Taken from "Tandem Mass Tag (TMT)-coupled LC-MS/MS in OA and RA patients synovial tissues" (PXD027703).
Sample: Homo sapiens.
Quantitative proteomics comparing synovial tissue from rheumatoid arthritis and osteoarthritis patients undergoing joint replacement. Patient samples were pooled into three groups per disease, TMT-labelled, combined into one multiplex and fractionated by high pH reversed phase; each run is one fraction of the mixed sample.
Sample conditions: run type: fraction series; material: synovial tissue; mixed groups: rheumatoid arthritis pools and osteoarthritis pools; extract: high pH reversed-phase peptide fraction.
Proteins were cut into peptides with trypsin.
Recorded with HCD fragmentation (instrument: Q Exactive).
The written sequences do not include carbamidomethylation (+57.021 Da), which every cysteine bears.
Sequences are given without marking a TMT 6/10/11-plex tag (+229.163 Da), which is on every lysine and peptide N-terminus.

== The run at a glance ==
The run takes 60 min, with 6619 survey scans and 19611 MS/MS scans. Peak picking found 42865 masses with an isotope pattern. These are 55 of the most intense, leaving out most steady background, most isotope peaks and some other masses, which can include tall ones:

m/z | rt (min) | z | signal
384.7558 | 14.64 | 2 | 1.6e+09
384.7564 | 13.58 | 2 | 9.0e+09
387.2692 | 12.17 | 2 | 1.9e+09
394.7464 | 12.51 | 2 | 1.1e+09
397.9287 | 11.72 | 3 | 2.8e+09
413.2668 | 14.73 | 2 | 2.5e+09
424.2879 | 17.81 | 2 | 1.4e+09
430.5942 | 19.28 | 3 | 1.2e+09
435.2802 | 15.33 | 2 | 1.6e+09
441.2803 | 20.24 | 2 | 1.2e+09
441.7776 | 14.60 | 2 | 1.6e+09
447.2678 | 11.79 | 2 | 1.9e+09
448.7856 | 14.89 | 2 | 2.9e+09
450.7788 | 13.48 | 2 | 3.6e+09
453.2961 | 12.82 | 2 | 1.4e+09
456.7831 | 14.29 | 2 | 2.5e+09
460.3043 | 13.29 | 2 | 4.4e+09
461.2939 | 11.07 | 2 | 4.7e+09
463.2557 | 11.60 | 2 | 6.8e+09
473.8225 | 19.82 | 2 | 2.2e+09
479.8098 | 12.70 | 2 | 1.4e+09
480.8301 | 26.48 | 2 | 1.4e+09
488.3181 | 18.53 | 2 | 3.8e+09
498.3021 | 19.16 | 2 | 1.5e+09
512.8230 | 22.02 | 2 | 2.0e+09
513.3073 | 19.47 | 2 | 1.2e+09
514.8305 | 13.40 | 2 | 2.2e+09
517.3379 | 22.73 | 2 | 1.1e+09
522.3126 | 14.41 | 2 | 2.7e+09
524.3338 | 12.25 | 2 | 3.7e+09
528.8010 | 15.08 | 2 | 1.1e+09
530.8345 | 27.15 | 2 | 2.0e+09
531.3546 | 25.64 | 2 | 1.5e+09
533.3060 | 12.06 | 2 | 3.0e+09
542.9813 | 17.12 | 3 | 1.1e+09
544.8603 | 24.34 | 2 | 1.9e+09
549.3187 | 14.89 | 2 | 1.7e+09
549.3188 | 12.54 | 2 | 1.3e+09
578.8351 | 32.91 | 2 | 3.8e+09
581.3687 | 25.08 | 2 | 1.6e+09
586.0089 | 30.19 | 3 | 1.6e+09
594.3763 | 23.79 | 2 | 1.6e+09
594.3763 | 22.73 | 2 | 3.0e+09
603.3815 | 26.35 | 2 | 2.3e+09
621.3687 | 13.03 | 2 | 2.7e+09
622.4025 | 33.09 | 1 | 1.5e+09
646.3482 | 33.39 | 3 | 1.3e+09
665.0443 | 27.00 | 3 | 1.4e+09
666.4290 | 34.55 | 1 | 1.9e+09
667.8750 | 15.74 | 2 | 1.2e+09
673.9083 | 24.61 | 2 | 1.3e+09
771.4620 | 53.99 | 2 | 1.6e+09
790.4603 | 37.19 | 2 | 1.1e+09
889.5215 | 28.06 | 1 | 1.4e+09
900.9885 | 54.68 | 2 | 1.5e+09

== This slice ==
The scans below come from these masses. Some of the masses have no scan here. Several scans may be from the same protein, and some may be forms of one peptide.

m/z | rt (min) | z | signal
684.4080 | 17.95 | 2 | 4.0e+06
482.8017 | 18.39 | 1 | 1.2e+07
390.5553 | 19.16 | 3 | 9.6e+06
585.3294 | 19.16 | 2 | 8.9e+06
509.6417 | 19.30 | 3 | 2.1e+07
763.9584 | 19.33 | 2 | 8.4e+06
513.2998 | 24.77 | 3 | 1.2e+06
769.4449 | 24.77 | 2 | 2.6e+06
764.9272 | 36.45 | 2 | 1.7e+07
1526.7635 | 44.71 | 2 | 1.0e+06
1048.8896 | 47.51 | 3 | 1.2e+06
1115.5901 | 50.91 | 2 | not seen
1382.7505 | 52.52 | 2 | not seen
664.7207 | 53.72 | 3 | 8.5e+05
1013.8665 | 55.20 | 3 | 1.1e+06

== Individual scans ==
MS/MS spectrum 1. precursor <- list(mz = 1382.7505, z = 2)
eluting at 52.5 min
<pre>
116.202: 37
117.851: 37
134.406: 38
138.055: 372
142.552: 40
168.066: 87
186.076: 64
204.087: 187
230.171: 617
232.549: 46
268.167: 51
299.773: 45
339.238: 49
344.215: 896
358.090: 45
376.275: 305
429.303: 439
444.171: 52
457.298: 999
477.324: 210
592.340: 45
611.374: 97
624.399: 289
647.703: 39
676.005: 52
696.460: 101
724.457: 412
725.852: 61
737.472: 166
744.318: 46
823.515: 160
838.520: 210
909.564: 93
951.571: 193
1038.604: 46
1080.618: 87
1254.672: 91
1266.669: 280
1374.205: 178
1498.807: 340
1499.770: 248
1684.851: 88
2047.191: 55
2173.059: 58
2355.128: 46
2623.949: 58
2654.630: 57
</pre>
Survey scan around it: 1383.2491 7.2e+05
Leading candidate: NLPGLVQEGEPFSEEATLFTK
ID confidence: 0.99
Not ruled out: none
Protein: Staphylococcal nuclease domain-containing protein 1 (SND1, Q7KZF4)
Ion assignments: y1 376.275, y2 477.324, y3 624.399, y4 737.472, y5 838.520, y6 909.564, y7 1038.604, y9 1254.672, y11 1498.807, y13 1684.851, b1 344.215, b2 457.298, b4 611.374, b5 724.457, b6 823.515, b7 951.571, b8 1080.618, b10 1266.669, a2 429.303, a5 696.460, precursor-NH3++ 1374.205, internal-LPG 268.167, internal-QEGE 444.171, cleaved tag 230.171

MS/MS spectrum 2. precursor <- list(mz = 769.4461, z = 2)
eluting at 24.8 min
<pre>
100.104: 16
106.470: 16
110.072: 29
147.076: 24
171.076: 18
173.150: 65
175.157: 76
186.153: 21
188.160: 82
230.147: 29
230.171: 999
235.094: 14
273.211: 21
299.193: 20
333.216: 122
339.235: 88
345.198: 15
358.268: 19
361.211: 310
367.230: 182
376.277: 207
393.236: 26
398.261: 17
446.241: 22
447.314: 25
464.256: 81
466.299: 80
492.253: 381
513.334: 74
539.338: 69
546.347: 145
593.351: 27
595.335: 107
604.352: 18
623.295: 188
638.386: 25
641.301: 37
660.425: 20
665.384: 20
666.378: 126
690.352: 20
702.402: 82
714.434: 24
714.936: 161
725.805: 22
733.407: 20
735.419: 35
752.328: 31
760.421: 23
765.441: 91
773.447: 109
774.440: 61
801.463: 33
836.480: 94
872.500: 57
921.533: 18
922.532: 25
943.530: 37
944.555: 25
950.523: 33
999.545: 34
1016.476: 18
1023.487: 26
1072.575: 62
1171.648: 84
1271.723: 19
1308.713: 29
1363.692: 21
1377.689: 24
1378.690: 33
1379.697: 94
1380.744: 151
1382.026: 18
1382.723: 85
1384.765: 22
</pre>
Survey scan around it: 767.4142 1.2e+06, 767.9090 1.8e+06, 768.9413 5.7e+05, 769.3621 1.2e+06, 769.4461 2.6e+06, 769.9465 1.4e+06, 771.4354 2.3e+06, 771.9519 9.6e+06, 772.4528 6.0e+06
Leading candidate: HVEAVAYYK
ID confidence: 0.99
Not ruled out: none
Protein: Small glutamine-rich tetratricopeptide repeat-containing protein alpha (SGTA, O43765)
Ion assignments: y1 376.277, y2 539.338, y3 702.402, y4 773.447, y5 872.500, y6 943.530, y7 1072.575, y8 1171.648, b1 367.230, b2 466.299, b3 595.335, b4 666.378, b5 765.441, b6 836.480, b7 999.545, y1-H2O 358.268, a1 339.235, imm(H) 110.072, cleaved tag 230.171

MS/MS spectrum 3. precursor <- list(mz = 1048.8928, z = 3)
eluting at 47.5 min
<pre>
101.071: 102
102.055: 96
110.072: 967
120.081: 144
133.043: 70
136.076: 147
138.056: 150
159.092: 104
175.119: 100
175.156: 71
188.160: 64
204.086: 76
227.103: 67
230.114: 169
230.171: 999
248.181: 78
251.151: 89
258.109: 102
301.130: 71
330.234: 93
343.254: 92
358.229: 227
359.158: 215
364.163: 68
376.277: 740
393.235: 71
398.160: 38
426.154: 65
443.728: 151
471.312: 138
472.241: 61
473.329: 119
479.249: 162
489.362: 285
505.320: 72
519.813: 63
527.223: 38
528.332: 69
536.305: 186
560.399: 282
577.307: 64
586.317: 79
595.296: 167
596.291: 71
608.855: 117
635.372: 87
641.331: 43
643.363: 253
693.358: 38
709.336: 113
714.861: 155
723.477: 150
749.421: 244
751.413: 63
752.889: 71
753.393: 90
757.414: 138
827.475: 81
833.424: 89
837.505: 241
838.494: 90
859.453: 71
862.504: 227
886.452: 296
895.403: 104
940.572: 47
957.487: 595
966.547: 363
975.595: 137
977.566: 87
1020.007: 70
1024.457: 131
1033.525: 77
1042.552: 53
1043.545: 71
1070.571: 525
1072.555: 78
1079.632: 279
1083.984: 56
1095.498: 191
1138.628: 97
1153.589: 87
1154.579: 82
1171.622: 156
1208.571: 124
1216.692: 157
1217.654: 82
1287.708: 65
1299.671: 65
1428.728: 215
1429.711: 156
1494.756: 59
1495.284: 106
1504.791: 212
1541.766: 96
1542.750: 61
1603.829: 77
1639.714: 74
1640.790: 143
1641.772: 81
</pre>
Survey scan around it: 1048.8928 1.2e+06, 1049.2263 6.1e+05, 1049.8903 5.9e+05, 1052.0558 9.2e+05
Leading candidate: QLGDNEAITQEIVGCAHLENYALK
ID confidence: 0.99
Not ruled out: none
Protein: Vacuolar protein sorting-associated protein VTA1 homolog (VTA1, Q9NP79)
Ion assignments: y1 376.277, y2 489.362, y3 560.399, y5 837.505, y6 966.547, y7 1079.632, y8 1216.692, y8++ 608.855, y9 1287.708, y11 1504.791, y11++ 752.889, y12 1603.829, b1 358.229, b2 471.312, b3 528.332, b4 643.363, b5 757.414, b6 886.452, b7 957.487, b8 1070.571, b9 1171.622, b10 1299.671, b11 1428.728, b17++ 1033.525, b19++ 1154.579, y9-H2O++ 635.372, b9-H2O 1153.589, a1 330.234, internal-TQ 230.114, internal-HL 251.151, internal-QE 258.109, internal-TQE 359.158, internal-GCAH 426.154, internal-ITQE 472.241, imm(Q) 101.071, imm(E) 102.055, imm(H) 110.072, imm(C(cam)) 133.043, imm(Y) 136.076, cleaved tag 230.171, y11++ isotope 753.393

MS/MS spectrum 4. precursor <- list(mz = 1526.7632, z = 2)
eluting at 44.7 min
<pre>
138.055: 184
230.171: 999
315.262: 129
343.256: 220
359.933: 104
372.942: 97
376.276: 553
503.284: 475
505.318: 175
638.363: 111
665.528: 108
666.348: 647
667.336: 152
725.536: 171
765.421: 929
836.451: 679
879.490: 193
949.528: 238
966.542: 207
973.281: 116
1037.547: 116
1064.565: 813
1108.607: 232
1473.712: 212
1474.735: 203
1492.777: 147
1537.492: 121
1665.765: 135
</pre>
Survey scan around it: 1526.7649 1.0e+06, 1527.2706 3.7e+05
Leading candidate: LCYVALDFEQEM(+15.99)ATVASSSSLEK
ID confidence: 0.90
Not ruled out: none
Protein: POTE ankyrin domain family member F (POTEF, A5A3E0)
Ion assignments: y1 376.276, y2 505.318, y6 879.490, y7 966.542, y8 1037.547, b1 343.256, b2 503.284, b3 666.348, b4 765.421, b5 836.451, b6 949.528, b7 1064.565, a1 315.262, a3 638.363, cleaved tag 230.171

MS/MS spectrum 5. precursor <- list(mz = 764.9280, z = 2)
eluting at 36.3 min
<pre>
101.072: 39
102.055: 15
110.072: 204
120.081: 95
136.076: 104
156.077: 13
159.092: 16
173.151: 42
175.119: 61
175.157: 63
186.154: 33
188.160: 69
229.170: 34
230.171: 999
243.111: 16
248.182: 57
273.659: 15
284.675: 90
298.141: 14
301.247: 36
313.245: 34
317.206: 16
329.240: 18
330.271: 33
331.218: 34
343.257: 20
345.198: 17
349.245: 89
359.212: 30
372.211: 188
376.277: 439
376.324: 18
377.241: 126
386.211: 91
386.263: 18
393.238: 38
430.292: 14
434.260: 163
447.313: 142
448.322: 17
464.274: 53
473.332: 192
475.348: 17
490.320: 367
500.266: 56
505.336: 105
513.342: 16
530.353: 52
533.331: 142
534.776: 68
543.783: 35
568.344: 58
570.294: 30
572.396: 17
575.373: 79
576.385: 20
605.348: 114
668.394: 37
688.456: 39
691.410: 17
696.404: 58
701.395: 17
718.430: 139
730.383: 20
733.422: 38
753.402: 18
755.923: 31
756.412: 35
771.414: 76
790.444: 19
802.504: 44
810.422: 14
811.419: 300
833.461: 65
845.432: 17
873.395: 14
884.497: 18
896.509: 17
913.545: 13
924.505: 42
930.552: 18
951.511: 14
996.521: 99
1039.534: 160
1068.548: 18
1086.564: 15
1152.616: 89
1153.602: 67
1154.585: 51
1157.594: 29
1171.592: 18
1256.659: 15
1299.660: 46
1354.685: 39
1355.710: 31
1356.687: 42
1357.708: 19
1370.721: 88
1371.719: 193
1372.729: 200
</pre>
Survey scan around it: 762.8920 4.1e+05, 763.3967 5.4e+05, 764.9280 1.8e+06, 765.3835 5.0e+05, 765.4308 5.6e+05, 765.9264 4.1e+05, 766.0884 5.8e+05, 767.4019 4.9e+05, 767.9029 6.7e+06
Leading candidate: FGVYDIDNK
ID confidence: 0.99
Not ruled out: none
Protein: Copine-3 (CPNE3, O75131)
Ion assignments: y1 376.277, y2 490.320, y3 605.348, y4 718.430, y5 833.461, y6 996.521, y8 1152.616, b1 377.241, b2 434.260, b3 533.331, b5 811.419, b6 924.505, b7 1039.534, a1 349.245, a3 505.336, a6 896.509, precursor-H2O++ 755.923, precursor-NH3++ 756.412, imm(F) 120.081, imm(Y) 136.076, cleaved tag 230.171

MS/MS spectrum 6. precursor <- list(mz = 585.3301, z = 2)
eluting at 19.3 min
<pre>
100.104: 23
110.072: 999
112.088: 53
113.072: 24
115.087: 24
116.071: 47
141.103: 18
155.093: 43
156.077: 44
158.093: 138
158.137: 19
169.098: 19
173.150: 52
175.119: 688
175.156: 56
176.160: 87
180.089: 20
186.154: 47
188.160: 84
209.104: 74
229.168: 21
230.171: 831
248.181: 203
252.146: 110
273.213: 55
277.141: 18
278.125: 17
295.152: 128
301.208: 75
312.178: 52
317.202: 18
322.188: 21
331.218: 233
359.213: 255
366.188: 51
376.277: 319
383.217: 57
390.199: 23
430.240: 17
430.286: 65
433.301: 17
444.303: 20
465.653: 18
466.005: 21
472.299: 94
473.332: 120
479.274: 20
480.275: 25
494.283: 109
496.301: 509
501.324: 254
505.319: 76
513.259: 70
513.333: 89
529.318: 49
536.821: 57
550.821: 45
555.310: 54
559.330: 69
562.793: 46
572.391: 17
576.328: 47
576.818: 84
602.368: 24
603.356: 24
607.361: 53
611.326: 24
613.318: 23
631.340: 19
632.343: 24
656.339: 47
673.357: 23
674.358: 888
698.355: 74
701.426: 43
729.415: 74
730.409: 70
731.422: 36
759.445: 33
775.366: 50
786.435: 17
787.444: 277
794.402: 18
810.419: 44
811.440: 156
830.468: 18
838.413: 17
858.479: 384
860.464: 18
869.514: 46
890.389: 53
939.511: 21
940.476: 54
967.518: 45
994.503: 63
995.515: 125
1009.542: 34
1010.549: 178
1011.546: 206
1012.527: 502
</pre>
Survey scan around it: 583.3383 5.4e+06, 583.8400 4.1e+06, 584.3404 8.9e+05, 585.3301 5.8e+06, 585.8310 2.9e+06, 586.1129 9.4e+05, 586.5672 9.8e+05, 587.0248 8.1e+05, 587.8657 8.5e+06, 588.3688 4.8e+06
Leading candidate: ELSDIAHR
ID confidence: 0.99
Not ruled out: none
Protein: Fructose-bisphosphate aldolase A (ALDOA, P04075)
Ion assignments: y1 175.119, y2 312.178, y3 383.217, y4 496.301, y5 611.326, y6 698.355, y7 811.440, b1 359.213, b2 472.299, b3 559.330, b4 674.358, b5 787.444, b6 858.479, y1-NH3 158.093, y2-NH3 295.152, y3-NH3 366.188, y4-NH3 479.274, b4-H2O 656.339, a1 331.218, a2 444.303, a5 759.445, precursor-H2O++ 576.328, precursor-NH3++ 576.818, internal-AH 209.104, internal-IAH 322.188, imm(H) 110.072, imm(R-NH3) 112.088, cleaved tag 230.171

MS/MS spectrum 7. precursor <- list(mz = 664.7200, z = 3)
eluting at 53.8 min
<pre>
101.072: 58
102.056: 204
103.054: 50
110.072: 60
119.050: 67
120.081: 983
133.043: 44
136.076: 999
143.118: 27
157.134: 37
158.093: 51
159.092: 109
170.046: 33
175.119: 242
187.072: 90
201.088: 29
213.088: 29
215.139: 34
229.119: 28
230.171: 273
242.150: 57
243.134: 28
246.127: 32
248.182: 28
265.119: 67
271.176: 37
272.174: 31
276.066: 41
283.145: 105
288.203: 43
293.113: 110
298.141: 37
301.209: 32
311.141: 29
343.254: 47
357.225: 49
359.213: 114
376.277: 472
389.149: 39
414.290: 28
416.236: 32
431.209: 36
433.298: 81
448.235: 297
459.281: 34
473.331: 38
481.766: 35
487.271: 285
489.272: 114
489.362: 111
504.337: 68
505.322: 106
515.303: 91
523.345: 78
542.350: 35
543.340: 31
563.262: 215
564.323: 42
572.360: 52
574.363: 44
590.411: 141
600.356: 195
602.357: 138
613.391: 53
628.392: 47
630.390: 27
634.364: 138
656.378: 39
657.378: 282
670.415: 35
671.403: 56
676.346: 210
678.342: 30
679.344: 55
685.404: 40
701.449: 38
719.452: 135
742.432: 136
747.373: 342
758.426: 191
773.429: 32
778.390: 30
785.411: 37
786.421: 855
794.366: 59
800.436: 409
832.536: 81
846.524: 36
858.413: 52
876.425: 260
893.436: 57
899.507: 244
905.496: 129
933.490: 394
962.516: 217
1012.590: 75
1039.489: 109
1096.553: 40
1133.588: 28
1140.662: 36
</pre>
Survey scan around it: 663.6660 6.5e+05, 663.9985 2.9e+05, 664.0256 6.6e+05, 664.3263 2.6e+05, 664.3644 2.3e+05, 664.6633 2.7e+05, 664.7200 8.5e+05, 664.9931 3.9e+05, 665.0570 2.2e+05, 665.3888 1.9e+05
Leading candidate: IQAAEYGLAVLEEK
ID confidence: 0.99
Not ruled out: none
Protein: Protein bicaudal D homolog 2 (BICD2, Q8TD16)
Ion assignments: y1 376.277, y2 505.322, y3 634.364, y5 846.524, y6++ 459.281, b1 343.254, b3 542.350, b4 613.391, b5 742.432, b6 905.496, b7 962.516, imm(Q) 101.072, imm(E) 102.056, imm(Y) 136.076, cleaved tag 230.171

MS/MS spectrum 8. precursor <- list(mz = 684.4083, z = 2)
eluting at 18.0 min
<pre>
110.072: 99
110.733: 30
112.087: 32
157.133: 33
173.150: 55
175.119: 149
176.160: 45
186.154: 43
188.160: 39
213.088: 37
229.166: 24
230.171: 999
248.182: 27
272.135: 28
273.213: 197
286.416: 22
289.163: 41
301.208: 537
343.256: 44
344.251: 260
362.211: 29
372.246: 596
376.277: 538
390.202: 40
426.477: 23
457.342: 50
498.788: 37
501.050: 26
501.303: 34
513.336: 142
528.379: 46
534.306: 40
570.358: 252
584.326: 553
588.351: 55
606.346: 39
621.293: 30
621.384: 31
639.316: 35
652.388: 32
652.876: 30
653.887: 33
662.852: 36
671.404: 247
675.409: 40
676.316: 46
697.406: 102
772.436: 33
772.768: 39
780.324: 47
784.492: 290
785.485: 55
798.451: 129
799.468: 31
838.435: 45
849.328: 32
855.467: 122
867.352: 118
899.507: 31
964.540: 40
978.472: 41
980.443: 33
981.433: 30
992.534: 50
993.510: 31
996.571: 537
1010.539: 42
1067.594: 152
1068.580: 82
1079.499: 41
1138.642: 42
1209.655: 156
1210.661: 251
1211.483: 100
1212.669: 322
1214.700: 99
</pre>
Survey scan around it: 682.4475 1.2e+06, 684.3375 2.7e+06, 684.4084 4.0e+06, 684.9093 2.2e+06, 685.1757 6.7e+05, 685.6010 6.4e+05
Leading candidate: AAPDITGHK
ID confidence: 0.99
Not ruled out: none
Protein: Neuroplastin (NPTN, Q9Y639)
Ion assignments: y1 376.277, y2 513.336, y3 570.358, y4 671.404, y5 784.492, y6 899.507, y7 996.571, y7++ 498.788, y8 1067.594, y8++ 534.306, b1 301.208, b2 372.246, b4 584.326, b5 697.406, b6 798.451, b7 855.467, b8 992.534, a1 273.213, a2 344.251, a8 964.540, precursor-H2O++ 675.409, internal-PD 213.088, imm(H) 110.072, cleaved tag 230.171

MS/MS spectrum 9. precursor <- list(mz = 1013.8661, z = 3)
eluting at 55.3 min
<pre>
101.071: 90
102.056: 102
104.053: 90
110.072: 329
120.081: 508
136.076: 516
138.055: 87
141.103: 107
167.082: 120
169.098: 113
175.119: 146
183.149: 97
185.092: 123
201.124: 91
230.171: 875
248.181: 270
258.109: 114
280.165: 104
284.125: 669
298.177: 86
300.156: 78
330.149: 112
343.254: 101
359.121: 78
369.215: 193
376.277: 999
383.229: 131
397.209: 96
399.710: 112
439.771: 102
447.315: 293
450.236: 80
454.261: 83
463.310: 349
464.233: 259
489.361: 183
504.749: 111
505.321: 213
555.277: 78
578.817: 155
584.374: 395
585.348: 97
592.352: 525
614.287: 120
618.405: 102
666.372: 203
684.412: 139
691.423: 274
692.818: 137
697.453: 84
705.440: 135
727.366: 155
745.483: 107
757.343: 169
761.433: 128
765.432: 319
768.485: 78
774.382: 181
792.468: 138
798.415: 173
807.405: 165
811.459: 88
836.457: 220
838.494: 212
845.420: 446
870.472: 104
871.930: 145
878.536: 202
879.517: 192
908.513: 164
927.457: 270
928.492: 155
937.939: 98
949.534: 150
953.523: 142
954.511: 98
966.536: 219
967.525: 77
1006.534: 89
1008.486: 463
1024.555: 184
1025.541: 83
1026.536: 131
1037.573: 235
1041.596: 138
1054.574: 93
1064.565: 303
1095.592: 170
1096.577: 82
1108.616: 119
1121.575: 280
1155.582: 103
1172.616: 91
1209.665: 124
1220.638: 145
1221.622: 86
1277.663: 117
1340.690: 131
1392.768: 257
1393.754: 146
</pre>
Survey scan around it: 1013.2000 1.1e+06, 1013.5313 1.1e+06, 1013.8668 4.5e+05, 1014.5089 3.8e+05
Leading candidate: LCYVALDFEQEMATVASSSSLEK as its M+3 isotope
ID confidence: 0.90
Not ruled out: none
Protein: POTE ankyrin domain family member F (POTEF, A5A3E0)
Ion assignments: y1 376.277, y2 505.321, y3 618.405, y4 705.440, y5 792.468, y7 966.536, y8 1037.573, y21+++ 845.420, b1 343.254, b5 836.457, b6 949.534, b7 1064.565, b9 1340.690, internal-ALD 300.156, imm(Q) 101.071, imm(E) 102.056, imm(M) 104.053, imm(F) 120.081, imm(Y) 136.076, cleaved tag 230.171

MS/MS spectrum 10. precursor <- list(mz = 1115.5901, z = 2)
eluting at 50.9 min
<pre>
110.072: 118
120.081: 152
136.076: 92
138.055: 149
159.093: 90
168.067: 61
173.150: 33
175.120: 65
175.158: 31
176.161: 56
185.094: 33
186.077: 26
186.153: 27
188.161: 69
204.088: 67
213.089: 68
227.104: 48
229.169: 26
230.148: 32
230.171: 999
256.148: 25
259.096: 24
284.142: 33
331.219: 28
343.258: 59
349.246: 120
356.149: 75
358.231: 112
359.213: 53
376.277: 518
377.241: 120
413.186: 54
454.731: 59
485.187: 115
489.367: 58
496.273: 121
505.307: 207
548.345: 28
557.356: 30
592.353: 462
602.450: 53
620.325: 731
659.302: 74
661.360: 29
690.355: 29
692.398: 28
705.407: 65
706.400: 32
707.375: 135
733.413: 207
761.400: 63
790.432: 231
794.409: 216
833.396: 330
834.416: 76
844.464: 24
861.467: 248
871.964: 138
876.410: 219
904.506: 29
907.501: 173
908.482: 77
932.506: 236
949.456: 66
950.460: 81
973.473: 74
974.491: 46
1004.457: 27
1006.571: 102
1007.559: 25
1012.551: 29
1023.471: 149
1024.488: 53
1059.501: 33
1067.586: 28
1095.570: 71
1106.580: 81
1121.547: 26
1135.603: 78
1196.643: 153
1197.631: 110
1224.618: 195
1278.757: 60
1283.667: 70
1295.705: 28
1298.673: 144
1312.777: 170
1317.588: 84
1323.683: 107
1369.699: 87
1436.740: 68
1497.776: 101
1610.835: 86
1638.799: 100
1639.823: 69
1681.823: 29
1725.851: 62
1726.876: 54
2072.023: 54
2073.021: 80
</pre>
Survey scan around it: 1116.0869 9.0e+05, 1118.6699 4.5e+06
Leading candidate: FQDLGAAYEVLSDSEK
ID confidence: 0.99
Not ruled out: none
Protein: DnaJ homolog subfamily B member 11 (DNAJB11, Q9UBS4)
Ion assignments: y1 376.277, y3 592.353, y4 707.375, y5 794.409, y6 907.501, y7 1006.571, y8 1135.603, y9 1298.673, y10 1369.699, y12 1497.776, y13 1610.835, b1 377.241, b2 505.307, b3 620.325, b4 733.413, b5 790.432, b6 861.467, b7 932.506, b8 1095.570, b9 1224.618, b10 1323.683, b11 1436.740, b13 1638.799, b14 1725.851, y4-NH3 690.355, a1 349.246, a7 904.506, precursor-H2O++ 1106.580, imm(F) 120.081, imm(Y) 136.076, cleaved tag 230.171

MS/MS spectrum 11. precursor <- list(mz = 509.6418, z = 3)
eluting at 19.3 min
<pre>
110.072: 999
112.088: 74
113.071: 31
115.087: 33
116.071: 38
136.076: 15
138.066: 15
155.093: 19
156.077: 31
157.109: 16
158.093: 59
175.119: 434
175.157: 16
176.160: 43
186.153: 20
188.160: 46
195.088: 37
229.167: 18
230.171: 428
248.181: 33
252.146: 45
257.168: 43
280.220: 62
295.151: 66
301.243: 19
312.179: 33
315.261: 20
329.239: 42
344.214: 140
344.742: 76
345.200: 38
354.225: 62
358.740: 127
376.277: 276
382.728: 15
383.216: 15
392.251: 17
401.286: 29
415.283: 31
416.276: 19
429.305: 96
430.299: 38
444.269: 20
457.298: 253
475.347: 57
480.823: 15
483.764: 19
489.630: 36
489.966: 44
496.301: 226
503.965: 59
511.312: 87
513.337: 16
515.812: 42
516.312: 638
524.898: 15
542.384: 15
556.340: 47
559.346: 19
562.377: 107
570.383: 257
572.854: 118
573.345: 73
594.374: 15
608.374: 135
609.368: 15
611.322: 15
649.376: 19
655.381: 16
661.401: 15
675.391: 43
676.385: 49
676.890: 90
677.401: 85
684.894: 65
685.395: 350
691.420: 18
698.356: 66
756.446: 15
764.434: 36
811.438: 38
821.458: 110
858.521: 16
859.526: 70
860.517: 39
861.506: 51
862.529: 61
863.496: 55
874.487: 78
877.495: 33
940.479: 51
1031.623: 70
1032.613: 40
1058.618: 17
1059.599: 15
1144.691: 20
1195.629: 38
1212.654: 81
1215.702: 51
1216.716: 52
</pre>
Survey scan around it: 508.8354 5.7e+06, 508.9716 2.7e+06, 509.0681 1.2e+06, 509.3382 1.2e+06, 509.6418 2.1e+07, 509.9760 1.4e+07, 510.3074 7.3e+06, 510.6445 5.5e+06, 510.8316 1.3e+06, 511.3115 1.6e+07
Against scan 6, the neutral mass is about 357.26 Da heavier. The peaks in common include scan 6's y1, y2, y3, y4, y5, y6 and y7. Moved by the same mass: that scan's b4 to 1031.623 (b5 here), b5 to 1144.691 (b6 here).
Leading candidate: KELSDIAHR
ID confidence: 0.99
Not ruled out: none
Protein: Fructose-bisphosphate aldolase A (ALDOA, P04075)
Ion assignments: y1 175.119, y2 312.179, y3 383.216, y4 496.301, y5 611.322, y6 698.356, y7 811.438, y8 940.479, b2++ 358.740, b3++ 415.283, b5 1031.623, b5++ 516.312, b6 1144.691, b6++ 572.854, b7++ 608.374, b8++ 676.890, y1-H2O 157.109, y1-NH3 158.093, y2-NH3 295.151, precursor-NH3+++ 503.965, imm(H) 110.072, imm(R-NH3) 112.088, cleaved tag 230.171

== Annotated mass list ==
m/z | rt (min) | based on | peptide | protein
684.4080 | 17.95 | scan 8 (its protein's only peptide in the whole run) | AAPDITGHK | NPTN (rests on one peptide)
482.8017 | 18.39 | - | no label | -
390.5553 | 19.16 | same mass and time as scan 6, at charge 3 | ELSDIAHR | ALDOA
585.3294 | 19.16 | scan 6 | ELSDIAHR | ALDOA
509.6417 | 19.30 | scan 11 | KELSDIAHR | ALDOA
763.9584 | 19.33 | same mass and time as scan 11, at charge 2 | KELSDIAHR | ALDOA
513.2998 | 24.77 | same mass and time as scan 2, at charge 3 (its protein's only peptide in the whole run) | HVEAVAYYK | SGTA (rests on one peptide)
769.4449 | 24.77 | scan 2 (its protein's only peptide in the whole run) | HVEAVAYYK | SGTA (rests on one peptide)
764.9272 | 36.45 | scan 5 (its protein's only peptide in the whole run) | FGVYDIDNK | CPNE3 (rests on one peptide)
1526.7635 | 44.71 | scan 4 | LCYVALDFEQEM(+15.99)ATVASSSSLEK | POTEF
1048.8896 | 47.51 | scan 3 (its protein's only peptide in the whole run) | QLGDNEAITQEIVGCAHLENYALK | VTA1 (rests on one peptide)
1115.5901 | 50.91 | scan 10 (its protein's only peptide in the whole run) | FQDLGAAYEVLSDSEK | DNAJB11 (rests on one peptide)
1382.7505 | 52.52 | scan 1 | NLPGLVQEGEPFSEEATLFTK | SND1
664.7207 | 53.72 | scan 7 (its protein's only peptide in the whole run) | IQAAEYGLAVLEEK | BICD2 (rests on one peptide)
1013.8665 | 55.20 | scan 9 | LCYVALDFEQEMATVASSSSLEK as its M+3 isotope | POTEF

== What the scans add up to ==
- Scans 6 and 11: 2 peptides of Fructose-bisphosphate aldolase A (ALDOA, P04075). These scans cover residues 14-22 of its 364 residues.